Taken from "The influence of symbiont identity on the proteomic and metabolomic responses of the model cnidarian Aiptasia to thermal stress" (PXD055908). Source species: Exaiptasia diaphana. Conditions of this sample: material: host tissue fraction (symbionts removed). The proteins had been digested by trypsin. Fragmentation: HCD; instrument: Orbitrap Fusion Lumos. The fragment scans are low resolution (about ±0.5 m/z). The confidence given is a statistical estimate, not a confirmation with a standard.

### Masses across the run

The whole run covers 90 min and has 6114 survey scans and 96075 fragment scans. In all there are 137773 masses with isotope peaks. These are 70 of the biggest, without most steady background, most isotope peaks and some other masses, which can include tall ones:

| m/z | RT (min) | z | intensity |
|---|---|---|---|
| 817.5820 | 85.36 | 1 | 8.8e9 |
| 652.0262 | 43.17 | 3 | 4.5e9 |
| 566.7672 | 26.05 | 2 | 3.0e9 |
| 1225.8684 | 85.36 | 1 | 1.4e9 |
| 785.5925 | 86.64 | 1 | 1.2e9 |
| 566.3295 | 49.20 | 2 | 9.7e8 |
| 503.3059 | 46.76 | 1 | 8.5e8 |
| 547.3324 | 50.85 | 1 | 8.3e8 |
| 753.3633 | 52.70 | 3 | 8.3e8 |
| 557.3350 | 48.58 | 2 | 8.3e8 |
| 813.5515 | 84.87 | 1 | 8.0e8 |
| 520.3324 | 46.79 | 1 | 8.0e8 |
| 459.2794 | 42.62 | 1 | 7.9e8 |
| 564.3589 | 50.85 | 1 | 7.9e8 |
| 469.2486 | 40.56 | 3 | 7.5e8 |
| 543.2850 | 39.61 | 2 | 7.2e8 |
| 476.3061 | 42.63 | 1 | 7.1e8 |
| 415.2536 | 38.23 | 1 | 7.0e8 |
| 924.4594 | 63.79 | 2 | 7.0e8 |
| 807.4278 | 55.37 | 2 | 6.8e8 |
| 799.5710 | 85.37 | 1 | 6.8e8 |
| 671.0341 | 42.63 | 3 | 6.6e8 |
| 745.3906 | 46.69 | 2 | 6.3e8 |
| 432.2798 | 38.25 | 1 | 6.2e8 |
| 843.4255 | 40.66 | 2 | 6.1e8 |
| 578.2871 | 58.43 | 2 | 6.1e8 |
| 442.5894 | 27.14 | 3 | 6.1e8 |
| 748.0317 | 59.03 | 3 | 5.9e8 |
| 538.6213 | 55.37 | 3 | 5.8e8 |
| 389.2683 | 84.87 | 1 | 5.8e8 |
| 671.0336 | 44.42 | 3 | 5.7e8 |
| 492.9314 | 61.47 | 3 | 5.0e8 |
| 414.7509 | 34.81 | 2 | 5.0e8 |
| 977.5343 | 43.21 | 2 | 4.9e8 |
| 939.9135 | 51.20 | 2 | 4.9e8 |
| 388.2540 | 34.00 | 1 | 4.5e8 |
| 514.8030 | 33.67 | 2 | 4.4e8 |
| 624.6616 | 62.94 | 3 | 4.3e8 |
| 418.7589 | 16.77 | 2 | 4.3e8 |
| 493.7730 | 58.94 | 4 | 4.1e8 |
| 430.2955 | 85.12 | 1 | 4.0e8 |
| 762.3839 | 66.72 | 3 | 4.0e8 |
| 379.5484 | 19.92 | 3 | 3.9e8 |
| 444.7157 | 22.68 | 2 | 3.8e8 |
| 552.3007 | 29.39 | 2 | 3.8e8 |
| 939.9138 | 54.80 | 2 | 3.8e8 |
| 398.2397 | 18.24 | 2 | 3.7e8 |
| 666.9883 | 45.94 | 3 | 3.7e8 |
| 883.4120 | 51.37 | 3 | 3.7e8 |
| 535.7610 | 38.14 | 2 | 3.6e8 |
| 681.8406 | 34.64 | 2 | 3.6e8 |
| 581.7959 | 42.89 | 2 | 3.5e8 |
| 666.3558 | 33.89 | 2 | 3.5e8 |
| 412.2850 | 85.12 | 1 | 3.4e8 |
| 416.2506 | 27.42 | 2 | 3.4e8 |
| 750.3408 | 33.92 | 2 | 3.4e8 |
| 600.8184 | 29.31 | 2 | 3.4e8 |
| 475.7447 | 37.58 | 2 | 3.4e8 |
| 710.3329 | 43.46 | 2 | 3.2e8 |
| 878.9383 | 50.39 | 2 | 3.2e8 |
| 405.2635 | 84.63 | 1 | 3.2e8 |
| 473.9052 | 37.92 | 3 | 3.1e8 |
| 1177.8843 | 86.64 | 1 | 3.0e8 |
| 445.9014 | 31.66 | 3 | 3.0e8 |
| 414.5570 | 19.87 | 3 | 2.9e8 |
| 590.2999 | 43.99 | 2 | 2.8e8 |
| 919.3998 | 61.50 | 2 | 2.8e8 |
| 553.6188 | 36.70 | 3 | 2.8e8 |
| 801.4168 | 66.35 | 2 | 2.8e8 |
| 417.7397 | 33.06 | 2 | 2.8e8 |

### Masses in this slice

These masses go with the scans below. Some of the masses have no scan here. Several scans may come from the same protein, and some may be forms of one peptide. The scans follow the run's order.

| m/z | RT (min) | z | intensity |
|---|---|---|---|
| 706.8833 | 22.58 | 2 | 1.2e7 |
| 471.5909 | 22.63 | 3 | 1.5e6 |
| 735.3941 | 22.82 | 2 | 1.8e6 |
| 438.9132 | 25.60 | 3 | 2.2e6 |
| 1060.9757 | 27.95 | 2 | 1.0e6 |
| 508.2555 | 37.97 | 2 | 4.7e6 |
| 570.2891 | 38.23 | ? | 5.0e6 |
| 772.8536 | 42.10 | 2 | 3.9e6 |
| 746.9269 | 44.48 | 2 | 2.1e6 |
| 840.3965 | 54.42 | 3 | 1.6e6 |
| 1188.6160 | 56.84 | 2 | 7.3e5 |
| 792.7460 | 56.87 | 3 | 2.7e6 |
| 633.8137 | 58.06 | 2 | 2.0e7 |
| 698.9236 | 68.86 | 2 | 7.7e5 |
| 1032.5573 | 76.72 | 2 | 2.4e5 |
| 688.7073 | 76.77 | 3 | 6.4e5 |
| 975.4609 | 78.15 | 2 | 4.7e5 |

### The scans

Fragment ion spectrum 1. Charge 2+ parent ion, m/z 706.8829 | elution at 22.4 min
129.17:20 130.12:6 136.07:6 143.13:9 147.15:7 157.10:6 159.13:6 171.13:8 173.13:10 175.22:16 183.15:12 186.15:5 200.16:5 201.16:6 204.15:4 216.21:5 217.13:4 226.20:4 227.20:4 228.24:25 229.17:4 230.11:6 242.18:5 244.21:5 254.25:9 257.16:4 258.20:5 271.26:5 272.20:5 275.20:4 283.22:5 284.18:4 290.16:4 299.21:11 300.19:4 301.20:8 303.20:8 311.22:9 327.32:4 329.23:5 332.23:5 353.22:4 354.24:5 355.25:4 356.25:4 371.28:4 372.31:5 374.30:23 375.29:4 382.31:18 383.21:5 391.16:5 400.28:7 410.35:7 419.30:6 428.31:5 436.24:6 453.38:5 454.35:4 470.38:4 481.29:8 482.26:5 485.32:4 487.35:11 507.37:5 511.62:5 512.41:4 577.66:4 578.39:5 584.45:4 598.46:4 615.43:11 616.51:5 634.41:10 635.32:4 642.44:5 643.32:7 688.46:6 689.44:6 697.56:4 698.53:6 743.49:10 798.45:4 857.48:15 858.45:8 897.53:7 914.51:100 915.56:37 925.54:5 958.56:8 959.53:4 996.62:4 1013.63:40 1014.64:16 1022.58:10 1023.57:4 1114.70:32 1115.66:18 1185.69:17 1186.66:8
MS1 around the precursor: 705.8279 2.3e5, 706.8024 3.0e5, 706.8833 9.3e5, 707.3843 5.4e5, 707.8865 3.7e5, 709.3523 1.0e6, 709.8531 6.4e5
Labelled peaks: 175.22 = y1, 303.20 = y2, 374.30 = y3, 487.35 = y4, 615.43 = y5, 743.49 = y6, 857.48 = y7, 914.51 = y8, 1013.63 = y9, 1114.70 = y10, 1185.69 = y11, 129.17 = b2, 228.24 = b3, 299.21 = b4, 400.28 = b5, 798.45 = b9, 470.38 = y4-NH3, 598.46 = y5-NH3, 897.53 = y8-NH3, 996.62 = y9-NH3, 382.31 = b5-H2O, 481.29 = b6-H2O, 1022.58 = b11-NH3, 200.16 = a3, 271.26 = a4, 372.31 = a5, 642.44 = a8, 375.29 = y3 13C, 383.21 = b5-H2O 13C, 616.51 = y5 13C, 858.45 = y7 13C, 915.56 = y8 13C, 1014.64 = y9 13C, 1023.57 = b11-NH3 13C, 1115.66 = y10 13C, 1186.66 = y11 13C
Suggested sequence: GAVATVGNQQIAQR, 99%
Source protein: Talin (A0A913YQ65)

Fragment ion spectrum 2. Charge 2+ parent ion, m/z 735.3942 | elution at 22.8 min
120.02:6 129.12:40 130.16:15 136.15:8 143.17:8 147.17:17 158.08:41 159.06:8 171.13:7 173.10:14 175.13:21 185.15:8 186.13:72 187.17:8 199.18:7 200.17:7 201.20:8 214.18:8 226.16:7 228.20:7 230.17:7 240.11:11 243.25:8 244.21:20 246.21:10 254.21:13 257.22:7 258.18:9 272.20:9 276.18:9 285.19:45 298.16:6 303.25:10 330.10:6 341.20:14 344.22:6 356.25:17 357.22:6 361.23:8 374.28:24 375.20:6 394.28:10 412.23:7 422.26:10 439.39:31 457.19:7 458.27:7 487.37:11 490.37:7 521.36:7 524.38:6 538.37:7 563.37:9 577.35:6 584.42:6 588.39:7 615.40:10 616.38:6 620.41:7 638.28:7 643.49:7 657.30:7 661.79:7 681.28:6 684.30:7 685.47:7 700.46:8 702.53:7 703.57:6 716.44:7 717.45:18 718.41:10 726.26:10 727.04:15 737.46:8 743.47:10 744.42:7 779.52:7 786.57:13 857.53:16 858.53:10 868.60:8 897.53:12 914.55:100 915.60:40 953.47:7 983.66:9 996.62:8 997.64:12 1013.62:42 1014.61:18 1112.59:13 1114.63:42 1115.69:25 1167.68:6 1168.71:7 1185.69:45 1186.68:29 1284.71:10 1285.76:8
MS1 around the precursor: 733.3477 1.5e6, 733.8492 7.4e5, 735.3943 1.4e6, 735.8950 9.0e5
Against scan 1, the neutral mass is about 57.02 Da heavier. Recurring here: that scan's y4, y5, y6, y7, y8, y9, y10 and y11. Shifted by that mass: that scan's b2 to 186.13, b3 to 285.19, b4 to 356.25, b5 to 457.19.
Labelled peaks: 175.13 = y1, 303.25 = y2, 374.28 = y3, 487.37 = y4, 615.40 = y5, 743.47 = y6, 857.53 = y7, 914.55 = y8, 1013.62 = y9, 1114.63 = y10, 1185.69 = y11, 1284.71 = y12, 186.13 = b2, 285.19 = b3, 356.25 = b4, 457.19 = b5, 983.66 = b10, 897.53 = y8-NH3, 996.62 = y9-NH3, 1168.71 = y11-NH3, 439.39 = b5-H2O, 538.37 = b6-H2O, 158.08 = a2, 257.22 = a3, 375.20 = y3 13C, 858.53 = y7 13C, 915.60 = y8 13C, 1014.61 = y9 13C, 1115.69 = y10 13C, 1186.68 = y11 13C, 1285.76 = y12 13C
Suggested sequence: (+57.02)-GAVATVGNQQIAQR, 70%
Source protein: Talin (A0A913YQ65), if the peptide is right

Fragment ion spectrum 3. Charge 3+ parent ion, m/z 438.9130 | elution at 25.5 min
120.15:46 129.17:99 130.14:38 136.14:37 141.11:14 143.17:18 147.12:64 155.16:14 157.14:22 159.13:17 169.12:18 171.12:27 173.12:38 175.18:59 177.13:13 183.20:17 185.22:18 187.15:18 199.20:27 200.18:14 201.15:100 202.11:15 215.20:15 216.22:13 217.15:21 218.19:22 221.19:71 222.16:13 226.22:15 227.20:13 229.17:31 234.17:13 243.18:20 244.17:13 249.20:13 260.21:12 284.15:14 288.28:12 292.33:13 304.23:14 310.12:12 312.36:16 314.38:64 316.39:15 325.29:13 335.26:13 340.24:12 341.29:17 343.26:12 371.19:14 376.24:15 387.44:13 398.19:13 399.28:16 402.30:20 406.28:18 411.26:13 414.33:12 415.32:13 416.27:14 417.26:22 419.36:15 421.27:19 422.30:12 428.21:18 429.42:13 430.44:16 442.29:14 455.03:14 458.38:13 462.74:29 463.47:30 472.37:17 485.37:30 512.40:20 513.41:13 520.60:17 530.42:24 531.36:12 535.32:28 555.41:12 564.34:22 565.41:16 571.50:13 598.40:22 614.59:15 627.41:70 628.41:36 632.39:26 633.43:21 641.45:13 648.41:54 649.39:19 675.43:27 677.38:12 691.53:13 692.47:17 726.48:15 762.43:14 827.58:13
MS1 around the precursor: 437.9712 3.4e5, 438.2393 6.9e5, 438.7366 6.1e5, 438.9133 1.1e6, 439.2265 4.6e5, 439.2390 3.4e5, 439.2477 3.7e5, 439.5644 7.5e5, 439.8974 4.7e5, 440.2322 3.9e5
Labelled peaks: 147.12 = y1, 218.19 = y2, 428.21 = y4, 485.37 = y5, 598.40 = y6, 726.48 = y7, 827.58 = y8, 414.33 = y8^2+, 520.60 = y10^2+, 614.59 = y12^2+, 175.18 = b2, 129.17 = y1-H2O
Suggested sequence: SSTDPTKLGPLAK, 99%
Source protein: Talin (A0A913YQ65)

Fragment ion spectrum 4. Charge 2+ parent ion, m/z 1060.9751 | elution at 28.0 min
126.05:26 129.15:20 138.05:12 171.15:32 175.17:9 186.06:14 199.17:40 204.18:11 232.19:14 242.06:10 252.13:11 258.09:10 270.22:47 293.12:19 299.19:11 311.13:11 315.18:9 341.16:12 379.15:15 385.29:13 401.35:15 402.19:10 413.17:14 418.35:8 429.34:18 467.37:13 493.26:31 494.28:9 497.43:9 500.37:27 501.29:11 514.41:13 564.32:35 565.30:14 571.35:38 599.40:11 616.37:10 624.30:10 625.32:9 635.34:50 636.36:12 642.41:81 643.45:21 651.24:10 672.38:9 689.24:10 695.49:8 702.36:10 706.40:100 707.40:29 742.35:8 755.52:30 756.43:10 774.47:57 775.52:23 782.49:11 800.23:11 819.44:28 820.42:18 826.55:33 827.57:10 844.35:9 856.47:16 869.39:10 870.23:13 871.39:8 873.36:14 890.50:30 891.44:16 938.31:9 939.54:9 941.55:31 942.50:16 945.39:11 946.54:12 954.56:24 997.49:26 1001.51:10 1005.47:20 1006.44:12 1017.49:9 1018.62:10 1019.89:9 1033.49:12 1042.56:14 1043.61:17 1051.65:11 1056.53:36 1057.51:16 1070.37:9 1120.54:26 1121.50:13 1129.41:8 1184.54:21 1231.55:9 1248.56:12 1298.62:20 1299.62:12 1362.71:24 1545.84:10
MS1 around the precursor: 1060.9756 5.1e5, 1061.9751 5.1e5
Labelled peaks: 175.17 = y1, 232.19 = y2, 379.15 = y3, 493.26 = y4, 564.32 = y5, 635.34 = y6, 706.40 = y7, 819.44 = y8, 890.50 = y9, 1005.47 = y10, 1120.54 = y11, 1248.56 = y12, 1362.71 = y13, 199.17 = b2, 270.22 = b3, 341.16 = b4, 599.40 = b7, 873.36 = b9, 1001.51 = b10, 1231.55 = b12, 252.13 = b3-H2O, 742.35 = b8-NH3, 856.47 = b9-NH3, 171.15 = a2, 571.35 = a7, 565.30 = y5 13C, 636.36 = y6 13C, 707.40 = y7 13C, 820.42 = y8 13C, 891.44 = y9 13C, 1006.44 = y10 13C, 1121.50 = y11 13C
Suggested sequence: VVAAGNSC(+57.02)NQDDAIAAANM(+15.99)GR, 99%
Source protein: Talin (A0A913YQ65)

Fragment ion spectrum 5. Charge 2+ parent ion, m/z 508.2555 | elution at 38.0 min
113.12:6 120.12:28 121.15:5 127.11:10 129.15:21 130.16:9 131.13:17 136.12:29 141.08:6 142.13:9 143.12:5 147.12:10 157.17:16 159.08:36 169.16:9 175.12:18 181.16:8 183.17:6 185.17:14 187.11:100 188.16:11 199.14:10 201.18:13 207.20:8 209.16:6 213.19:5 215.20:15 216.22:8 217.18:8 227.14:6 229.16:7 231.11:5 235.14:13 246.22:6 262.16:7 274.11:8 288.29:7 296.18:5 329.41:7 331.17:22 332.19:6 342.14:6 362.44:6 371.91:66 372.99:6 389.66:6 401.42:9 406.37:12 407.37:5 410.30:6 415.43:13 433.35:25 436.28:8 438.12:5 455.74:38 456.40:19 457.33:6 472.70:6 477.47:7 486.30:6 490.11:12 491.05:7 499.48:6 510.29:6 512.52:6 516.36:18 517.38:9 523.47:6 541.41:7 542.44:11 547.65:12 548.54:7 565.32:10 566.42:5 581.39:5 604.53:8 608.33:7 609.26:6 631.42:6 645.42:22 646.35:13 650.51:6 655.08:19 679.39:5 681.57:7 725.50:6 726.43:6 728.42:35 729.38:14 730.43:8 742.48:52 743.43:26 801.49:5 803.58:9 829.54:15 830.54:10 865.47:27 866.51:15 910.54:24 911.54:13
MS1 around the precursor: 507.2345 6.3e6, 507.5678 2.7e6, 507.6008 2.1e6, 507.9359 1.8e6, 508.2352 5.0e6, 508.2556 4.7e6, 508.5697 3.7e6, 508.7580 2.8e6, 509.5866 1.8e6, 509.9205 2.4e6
Labelled peaks: 175.12 = y1, 288.29 = y2, 401.42 = y3, 516.36 = y4, 645.42 = y5, 742.48 = y6, 371.91 = y6^2+, 829.54 = y7, 415.43 = y7^2+, 187.11 = b2, 274.11 = b3, 728.42 = b7, 157.17 = y1-H2O, 725.50 = y6-NH3, 169.16 = b2-H2O, 159.08 = a2, 246.22 = a3, 729.38 = b7 13C, 743.43 = y6 13C, 830.54 = y7 13C
Suggested sequence: DASPEDLIR, 99%
Source protein: Talin (A0A913YQ65)

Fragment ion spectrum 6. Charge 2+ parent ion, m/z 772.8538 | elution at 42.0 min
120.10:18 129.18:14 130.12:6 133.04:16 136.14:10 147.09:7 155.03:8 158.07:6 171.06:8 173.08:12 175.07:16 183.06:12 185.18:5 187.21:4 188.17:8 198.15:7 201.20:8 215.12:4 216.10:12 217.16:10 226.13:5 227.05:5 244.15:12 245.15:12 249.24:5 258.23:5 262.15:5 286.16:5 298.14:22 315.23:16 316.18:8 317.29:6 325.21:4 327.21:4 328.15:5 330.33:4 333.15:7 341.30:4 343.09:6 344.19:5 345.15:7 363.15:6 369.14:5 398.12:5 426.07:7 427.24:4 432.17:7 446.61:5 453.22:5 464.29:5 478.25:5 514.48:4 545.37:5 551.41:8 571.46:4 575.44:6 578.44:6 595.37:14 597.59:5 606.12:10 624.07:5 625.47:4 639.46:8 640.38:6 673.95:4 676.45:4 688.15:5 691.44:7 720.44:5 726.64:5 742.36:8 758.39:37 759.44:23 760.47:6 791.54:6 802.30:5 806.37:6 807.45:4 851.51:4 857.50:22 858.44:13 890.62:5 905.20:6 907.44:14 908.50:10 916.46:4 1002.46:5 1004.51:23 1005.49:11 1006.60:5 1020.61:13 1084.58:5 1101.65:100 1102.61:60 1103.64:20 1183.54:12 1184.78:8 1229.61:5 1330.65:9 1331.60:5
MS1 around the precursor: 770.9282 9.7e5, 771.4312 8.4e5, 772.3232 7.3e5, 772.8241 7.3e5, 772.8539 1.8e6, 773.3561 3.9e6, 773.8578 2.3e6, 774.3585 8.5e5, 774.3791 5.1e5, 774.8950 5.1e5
Labelled peaks: 175.07 = y1, 595.37 = y4, 758.39 = y5, 857.50 = y6, 1004.51 = y7, 1101.65 = y8, 1229.61 = y9, 201.20 = b2, 316.18 = b3, 286.16 = y2-H2O, 1084.58 = y8-NH3, 183.06 = b2-H2O, 298.14 = b3-H2O, 173.08 = a2, 120.10 = Imm-F, 136.14 = Imm-Y, 759.44 = y5 13C, 858.44 = y6 13C, 1005.49 = y7 13C, 1102.61 = y8 13C
Suggested sequence: EADQPFVYYQER, 99%
Source protein: Talin (A0A913YQ65)

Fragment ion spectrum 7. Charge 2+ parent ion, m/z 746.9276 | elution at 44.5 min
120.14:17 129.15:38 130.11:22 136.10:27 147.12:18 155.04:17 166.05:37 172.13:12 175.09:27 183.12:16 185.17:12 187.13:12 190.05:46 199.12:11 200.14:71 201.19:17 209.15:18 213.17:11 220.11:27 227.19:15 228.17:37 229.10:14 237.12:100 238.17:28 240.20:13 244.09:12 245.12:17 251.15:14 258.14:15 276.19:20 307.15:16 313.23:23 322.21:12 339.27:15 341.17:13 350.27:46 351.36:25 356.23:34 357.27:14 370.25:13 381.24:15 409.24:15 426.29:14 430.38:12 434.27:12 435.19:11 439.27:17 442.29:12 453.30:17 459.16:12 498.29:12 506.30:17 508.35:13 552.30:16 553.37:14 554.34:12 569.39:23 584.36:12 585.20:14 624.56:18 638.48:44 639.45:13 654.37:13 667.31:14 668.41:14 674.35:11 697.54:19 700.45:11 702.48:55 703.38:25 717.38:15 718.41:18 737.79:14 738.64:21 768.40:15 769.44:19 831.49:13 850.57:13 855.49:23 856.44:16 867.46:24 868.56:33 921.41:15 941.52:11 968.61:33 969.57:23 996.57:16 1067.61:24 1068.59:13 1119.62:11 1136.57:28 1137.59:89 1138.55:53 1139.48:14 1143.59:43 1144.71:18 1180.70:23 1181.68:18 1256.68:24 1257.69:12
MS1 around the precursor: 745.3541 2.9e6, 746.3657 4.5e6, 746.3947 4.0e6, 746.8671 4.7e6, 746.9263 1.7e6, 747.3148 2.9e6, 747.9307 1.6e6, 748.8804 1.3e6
Labelled peaks: 175.09 = y1, 276.19 = y2, 654.37 = y6, 855.49 = y8, 968.61 = y9, 1067.61 = y10, 1180.70 = y11, 200.14 = b2, 313.23 = b3, 426.29 = b4, 638.48 = b6, 258.14 = y2-H2O, 356.23 = y3-NH3, 453.30 = y4-NH3, 183.12 = b2-NH3, 409.24 = b4-NH3, 508.35 = b5-NH3, 172.13 = a2, 639.45 = b6 13C, 856.44 = y8 13C, 969.57 = y9 13C, 1068.59 = y10 13C, 1181.68 = y11 13C
Suggested sequence: QAILVLNSPSPPTR, 99%
Source protein: Talin (A0A913YQ65)

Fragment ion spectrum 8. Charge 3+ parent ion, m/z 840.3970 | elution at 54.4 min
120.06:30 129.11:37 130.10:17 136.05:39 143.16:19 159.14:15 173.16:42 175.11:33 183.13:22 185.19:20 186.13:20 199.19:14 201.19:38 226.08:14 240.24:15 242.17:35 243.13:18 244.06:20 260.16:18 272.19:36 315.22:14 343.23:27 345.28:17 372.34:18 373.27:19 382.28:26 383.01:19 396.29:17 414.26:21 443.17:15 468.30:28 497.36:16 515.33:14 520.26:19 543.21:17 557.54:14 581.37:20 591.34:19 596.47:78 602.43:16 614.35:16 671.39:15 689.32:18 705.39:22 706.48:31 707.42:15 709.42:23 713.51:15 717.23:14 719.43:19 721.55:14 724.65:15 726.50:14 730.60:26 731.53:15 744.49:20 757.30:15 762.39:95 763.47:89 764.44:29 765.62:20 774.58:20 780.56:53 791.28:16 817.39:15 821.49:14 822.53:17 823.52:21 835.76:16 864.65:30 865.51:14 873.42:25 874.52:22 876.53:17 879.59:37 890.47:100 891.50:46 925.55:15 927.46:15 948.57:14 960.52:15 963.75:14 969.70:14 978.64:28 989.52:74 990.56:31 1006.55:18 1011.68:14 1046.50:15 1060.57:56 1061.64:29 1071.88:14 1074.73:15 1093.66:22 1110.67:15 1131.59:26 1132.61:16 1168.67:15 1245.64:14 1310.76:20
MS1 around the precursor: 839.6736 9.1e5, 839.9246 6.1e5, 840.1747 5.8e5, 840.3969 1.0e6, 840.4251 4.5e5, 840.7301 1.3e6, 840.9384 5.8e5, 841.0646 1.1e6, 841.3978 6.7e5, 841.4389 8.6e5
Labelled peaks: 175.11 = y1, 520.26 = y4, 591.34 = y5, 705.39 = y6, 762.39 = y7, 890.47 = y8, 989.52 = y9, 1060.57 = y10, 1131.59 = y11, 1245.64 = y12, 201.19 = b2, 272.19 = b3, 343.23 = b4, 414.26 = b5, 515.33 = b6, 744.49 = b8, 602.43 = b12^2+, 730.60 = b15^2+, 879.59 = b18^2+, 873.42 = y8-NH3, 183.13 = b2-H2O, 396.29 = b5-H2O, 497.36 = b6-H2O, 721.55 = b15-H2O^2+, 173.16 = a2, 315.22 = a4, 891.50 = y8 13C, 990.56 = y9 13C, 1061.64 = y10 13C
Suggested sequence: TVAAATQTLC(+57.02)DAANAAVQGNASEER, 99%
Source protein: Talin (A0A913YQ65)

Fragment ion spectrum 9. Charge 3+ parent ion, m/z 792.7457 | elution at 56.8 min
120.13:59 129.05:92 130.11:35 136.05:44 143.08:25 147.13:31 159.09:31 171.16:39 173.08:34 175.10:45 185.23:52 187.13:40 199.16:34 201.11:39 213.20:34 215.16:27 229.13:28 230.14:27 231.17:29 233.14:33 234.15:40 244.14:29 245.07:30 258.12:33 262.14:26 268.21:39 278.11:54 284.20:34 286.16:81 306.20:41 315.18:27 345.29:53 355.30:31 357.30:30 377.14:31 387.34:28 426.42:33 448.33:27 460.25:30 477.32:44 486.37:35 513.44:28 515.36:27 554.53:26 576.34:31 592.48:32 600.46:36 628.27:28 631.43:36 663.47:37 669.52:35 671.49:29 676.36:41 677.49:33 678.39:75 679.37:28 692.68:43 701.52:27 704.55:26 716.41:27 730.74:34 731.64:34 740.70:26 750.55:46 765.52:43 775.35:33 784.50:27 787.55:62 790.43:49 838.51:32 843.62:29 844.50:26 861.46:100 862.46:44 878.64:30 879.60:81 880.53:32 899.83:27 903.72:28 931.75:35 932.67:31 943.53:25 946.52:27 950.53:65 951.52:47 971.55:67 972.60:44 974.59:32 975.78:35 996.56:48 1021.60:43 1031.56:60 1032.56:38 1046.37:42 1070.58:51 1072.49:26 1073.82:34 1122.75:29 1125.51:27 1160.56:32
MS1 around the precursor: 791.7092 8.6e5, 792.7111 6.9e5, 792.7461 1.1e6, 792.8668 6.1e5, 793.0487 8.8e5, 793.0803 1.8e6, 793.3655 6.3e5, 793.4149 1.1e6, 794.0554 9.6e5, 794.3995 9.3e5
Labelled peaks: 147.13 = y1, 234.15 = y2, 477.32 = y5, 576.34 = y6, 663.47 = y7, 750.55 = y8, 879.60 = y9, 950.53 = y10, 1021.60 = y11, 1122.75 = y12, 213.20 = b2, 284.20 = b3, 355.30 = b4, 426.42 = b5, 554.53 = b6, 971.55 = b10, 1070.58 = b11, 592.48 = b12^2+, 628.27 = b13^2+, 678.39 = b14^2+, 1072.49 = b23^2+, 315.18 = y3-H2O, 460.25 = y5-NH3, 740.70 = b16-H2O^2+, 185.23 = a2, 943.53 = a10, 880.53 = y9 13C, 951.52 = y10 13C, 972.60 = b10 13C
Suggested sequence: LVAAAQSSQDVLATAAESSVGSVSK, 99%
Source protein: Talin (A0A913YQ65)

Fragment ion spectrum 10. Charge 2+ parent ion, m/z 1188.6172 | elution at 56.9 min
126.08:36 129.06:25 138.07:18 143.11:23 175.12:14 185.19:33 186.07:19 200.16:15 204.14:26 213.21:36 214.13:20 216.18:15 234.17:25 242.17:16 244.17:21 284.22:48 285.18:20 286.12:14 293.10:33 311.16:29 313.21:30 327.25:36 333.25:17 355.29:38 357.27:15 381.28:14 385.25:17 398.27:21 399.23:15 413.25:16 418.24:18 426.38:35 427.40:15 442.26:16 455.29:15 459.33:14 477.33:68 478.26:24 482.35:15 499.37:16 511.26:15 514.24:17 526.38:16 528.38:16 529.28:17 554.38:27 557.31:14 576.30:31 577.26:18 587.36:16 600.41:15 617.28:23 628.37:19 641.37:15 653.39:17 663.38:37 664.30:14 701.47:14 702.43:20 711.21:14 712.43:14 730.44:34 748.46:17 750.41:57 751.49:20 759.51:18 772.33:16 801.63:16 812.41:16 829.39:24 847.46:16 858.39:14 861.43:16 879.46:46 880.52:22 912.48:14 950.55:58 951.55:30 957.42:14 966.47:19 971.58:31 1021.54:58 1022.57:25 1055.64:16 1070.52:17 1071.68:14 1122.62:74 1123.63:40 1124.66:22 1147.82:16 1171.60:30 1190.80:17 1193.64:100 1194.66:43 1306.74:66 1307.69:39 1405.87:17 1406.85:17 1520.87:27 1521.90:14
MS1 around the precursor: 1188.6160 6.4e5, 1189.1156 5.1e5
Same neutral mass as scan 9, at another charge and at about the same time. Shared peaks include that scan's y5, y6, y7, y8, y9, y10, y11 and y12.
Labelled peaks: 234.17 = y2, 333.25 = y3, 477.33 = y5, 576.30 = y6, 663.38 = y7, 750.41 = y8, 879.46 = y9, 950.55 = y10, 1021.54 = y11, 1122.62 = y12, 1193.64 = y13, 1306.74 = y14, 1405.87 = y15, 1520.87 = y16, 213.21 = b2, 284.22 = b3, 355.29 = b4, 426.38 = b5, 554.38 = b6, 641.37 = b7, 971.58 = b10, 1070.52 = b11, 129.06 = y1-H2O, 216.18 = y2-H2O, 459.33 = y5-H2O, 861.43 = y9-H2O, 185.19 = a2, 327.25 = a4, 398.27 = a5, 526.38 = a6, 478.26 = y5 13C, 664.30 = y7 13C, 751.49 = y8 13C, 880.52 = y9 13C, 951.55 = y10 13C, 1022.57 = y11 13C, 1071.68 = b11 13C, 1123.63 = y12 13C, 1194.66 = y13 13C, 1307.69 = y14 13C, 1406.85 = y15 13C, 1521.90 = y16 13C
Suggested sequence: LVAAAQSSQDVLATAAESSVGSVSK, 99%
Source protein: Talin (A0A913YQ65)

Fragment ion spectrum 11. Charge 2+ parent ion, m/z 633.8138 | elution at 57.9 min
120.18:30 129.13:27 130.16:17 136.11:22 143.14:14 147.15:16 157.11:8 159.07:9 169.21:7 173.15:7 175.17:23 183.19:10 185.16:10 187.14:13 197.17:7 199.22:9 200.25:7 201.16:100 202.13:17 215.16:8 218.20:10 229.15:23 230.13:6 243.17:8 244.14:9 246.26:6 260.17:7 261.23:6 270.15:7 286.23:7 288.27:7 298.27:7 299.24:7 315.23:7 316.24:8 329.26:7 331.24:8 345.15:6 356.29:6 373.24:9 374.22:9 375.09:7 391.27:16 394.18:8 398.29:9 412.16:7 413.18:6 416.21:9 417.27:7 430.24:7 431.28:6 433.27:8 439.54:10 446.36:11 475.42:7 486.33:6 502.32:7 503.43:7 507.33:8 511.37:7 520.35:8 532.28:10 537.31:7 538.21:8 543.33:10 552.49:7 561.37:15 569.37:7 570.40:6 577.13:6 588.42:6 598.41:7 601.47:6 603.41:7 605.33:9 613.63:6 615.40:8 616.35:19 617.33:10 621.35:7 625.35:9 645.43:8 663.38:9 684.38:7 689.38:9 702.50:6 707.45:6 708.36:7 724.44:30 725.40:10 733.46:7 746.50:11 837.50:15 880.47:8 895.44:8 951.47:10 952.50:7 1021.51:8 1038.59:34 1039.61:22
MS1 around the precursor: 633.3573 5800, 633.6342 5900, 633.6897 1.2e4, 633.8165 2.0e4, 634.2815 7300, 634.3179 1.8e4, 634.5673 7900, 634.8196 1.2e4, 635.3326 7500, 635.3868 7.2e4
Labelled peaks: 147.15 = y1, 218.20 = y2, 331.24 = y3, 446.36 = y4, 561.37 = y5, 724.44 = y6, 837.50 = y7, 951.47 = y8, 1038.59 = y9, 229.15 = b2, 316.24 = b3, 430.24 = b4, 543.33 = b5, 129.13 = y1-H2O, 707.45 = y6-NH3, 298.27 = b3-H2O, 412.16 = b4-H2O, 689.38 = b6-NH3, 201.16 = a2, 288.27 = a3, 136.11 = Imm-Y, 725.40 = y6 13C, 952.50 = y8 13C, 1039.61 = y9 13C
Suggested sequence: DISNLYDDIAK, 99%
Source protein: Talin (A0A913YQ65)

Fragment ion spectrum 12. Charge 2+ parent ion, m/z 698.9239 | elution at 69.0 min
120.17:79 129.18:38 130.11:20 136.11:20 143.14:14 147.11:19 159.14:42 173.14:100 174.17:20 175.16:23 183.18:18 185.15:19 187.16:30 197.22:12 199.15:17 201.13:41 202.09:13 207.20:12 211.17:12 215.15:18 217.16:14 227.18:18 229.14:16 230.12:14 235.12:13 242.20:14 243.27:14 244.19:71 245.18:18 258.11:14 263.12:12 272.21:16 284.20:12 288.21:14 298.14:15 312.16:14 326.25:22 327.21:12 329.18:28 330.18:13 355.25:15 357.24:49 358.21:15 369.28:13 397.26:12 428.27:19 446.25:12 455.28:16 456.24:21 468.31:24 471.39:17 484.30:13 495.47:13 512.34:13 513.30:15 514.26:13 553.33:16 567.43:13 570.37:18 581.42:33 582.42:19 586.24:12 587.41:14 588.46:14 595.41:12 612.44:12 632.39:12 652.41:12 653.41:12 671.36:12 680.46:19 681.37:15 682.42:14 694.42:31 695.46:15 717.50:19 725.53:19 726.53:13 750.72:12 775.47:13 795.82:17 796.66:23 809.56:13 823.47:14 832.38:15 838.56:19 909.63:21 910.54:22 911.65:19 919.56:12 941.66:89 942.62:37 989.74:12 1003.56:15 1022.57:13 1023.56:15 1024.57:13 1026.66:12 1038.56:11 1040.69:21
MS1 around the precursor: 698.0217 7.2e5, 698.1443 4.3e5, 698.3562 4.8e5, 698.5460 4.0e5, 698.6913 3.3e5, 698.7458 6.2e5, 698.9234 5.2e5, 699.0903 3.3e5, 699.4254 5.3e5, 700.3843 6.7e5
Labelled peaks: 147.11 = y1, 587.41 = y5, 941.66 = y9, 1040.69 = y10, 187.16 = b2, 244.19 = b3, 357.24 = b4, 456.24 = b5, 553.33 = b6, 129.18 = y1-H2O, 159.14 = a2, 428.27 = a5, 358.21 = b4 13C, 942.62 = y9 13C
Suggested sequence: DAGLVPSAVLILTK, 99%
Source protein: UBX domain-containing protein 1 (A0A913YJS0)

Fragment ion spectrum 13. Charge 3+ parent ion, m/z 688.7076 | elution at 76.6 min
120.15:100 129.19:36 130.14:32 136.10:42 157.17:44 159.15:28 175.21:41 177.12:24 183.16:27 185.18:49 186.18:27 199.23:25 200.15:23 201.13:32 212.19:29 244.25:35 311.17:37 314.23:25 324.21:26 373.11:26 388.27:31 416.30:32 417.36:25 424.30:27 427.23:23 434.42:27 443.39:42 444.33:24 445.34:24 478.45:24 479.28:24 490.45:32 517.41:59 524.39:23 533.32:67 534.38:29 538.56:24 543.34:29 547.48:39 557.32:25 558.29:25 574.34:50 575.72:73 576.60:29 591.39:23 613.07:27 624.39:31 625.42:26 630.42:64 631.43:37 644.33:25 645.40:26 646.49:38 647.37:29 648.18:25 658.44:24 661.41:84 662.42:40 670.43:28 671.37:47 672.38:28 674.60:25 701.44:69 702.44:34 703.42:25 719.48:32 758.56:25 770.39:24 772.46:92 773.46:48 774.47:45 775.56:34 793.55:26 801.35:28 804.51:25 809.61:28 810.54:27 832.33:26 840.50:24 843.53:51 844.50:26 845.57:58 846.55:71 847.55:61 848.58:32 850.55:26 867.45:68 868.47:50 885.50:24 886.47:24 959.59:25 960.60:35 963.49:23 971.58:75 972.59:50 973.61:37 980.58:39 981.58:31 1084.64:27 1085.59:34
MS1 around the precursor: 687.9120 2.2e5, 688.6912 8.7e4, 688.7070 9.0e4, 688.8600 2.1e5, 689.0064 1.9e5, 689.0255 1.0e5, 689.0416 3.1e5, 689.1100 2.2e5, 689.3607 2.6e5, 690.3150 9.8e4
Labelled peaks: 175.21 = y1, 159.15 = y3^2+, 388.27 = y4, 517.41 = y5, 630.42 = y6, 701.44 = y7, 772.46 = y8, 843.53 = y9, 971.58 = y11, 1084.64 = y12, 212.19 = b2, 311.17 = b3, 424.30 = b4, 624.39 = b6, 867.45 = b8, 980.58 = b9, 547.48 = b10^2+, 575.72 = b11^2+, 157.17 = y1-H2O, 963.49 = b9-NH3, 538.56 = b10-H2O^2+, 702.44 = y7 13C, 773.46 = y8 13C, 844.50 = y9 13C, 972.59 = y11 13C
Suggested sequence: PNVIAENELLGAAAAIEAAAR, 99%
Source protein: Talin (A0A913YQ65)

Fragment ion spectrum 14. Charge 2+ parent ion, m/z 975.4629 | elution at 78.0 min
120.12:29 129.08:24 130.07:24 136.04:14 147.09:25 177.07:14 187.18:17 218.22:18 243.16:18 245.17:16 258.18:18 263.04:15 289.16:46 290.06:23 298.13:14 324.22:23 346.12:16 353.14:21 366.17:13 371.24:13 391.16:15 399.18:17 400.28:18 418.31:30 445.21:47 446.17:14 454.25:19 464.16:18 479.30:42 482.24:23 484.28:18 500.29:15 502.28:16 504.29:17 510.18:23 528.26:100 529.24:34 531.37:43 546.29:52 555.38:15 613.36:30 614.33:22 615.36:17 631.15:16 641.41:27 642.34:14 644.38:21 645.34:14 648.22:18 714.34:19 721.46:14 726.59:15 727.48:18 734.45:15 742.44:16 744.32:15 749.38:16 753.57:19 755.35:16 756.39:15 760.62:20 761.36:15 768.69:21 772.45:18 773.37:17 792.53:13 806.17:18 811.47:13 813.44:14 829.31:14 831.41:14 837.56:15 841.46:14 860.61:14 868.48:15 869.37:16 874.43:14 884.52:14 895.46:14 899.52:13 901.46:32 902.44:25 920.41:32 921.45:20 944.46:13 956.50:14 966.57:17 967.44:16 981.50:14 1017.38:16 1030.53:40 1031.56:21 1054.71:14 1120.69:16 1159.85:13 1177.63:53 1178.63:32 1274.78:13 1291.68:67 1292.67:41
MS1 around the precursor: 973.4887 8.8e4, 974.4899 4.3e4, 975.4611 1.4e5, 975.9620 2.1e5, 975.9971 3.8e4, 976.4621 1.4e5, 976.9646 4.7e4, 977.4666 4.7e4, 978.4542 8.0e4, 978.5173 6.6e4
Labelled peaks: 147.09 = y1, 218.22 = y2, 289.16 = y3, 418.31 = y4, 531.37 = y5, 644.38 = y6, 772.45 = y7, 901.46 = y8, 1030.53 = y9, 1177.63 = y10, 1291.68 = y11, 753.57 = y13^2+, 298.13 = b3, 445.21 = b4, 546.29 = b5, 773.37 = b7, 920.41 = b8, 130.07 = y1-NH3, 400.28 = y4-H2O, 528.26 = b5-H2O, 755.35 = b7-H2O, 884.52 = y8-NH3 or y15^2+, 966.57 = p-H2O^2+, 120.12 = Imm-F, 446.17 = b4 13C, 529.24 = b5-H2O 13C, 921.45 = b8 13C, 1031.56 = y9 13C, 1178.63 = y10 13C, 1292.67 = y11 13C
Suggested sequence: (-17.03)-QADM(+15.99)TLNFEEQILEAAK, 99%
Source protein: Talin (A0A913YQ65)

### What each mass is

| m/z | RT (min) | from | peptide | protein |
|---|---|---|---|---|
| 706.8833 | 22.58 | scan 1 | GAVATVGNQQIAQR | Talin (A0A913YQ65) |
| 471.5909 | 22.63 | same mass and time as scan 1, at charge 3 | GAVATVGNQQIAQR | Talin (A0A913YQ65) |
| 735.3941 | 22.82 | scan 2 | (+57.02)-GAVATVGNQQIAQR (uncertain) | Talin (A0A913YQ65), if the peptide is right |
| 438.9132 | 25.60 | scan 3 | SSTDPTKLGPLAK | Talin (A0A913YQ65) |
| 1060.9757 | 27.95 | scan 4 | VVAAGNSC(+57.02)NQDDAIAAANM(+15.99)GR | Talin (A0A913YQ65) |
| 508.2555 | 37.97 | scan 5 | DASPEDLIR | Talin (A0A913YQ65) |
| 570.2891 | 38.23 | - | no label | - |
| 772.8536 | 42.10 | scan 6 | EADQPFVYYQER | Talin (A0A913YQ65) |
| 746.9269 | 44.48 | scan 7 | QAILVLNSPSPPTR | Talin (A0A913YQ65) |
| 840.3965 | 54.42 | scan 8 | TVAAATQTLC(+57.02)DAANAAVQGNASEER | Talin (A0A913YQ65) |
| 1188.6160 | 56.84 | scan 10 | LVAAAQSSQDVLATAAESSVGSVSK | Talin (A0A913YQ65) |
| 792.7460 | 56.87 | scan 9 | LVAAAQSSQDVLATAAESSVGSVSK | Talin (A0A913YQ65) |
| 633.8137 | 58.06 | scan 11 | DISNLYDDIAK | Talin (A0A913YQ65) |
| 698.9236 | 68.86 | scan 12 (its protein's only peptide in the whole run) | DAGLVPSAVLILTK | UBX domain-containing protein 1 (A0A913YJS0) (rests on one peptide) |
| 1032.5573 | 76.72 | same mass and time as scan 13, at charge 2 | PNVIAENELLGAAAAIEAAAR | Talin (A0A913YQ65) |
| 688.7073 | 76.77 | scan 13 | PNVIAENELLGAAAAIEAAAR | Talin (A0A913YQ65) |
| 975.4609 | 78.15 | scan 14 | (-17.03)-QADM(+15.99)TLNFEEQILEAAK | Talin (A0A913YQ65) |

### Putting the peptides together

- Scans 1, 3, 4, 5, 6, 7, 8, 9, 10, 11, 13 and 14: 11 peptides of Talin (A0A913YQ65). These scans cover residues 1872-1883, 1902-1925, 1929-1942, 2061-2085, 2135-2157, 2169-2189, 2269-2289, 2302-2318 and 2367-2391 of its 2512 residues. Scan 2 may belong here too.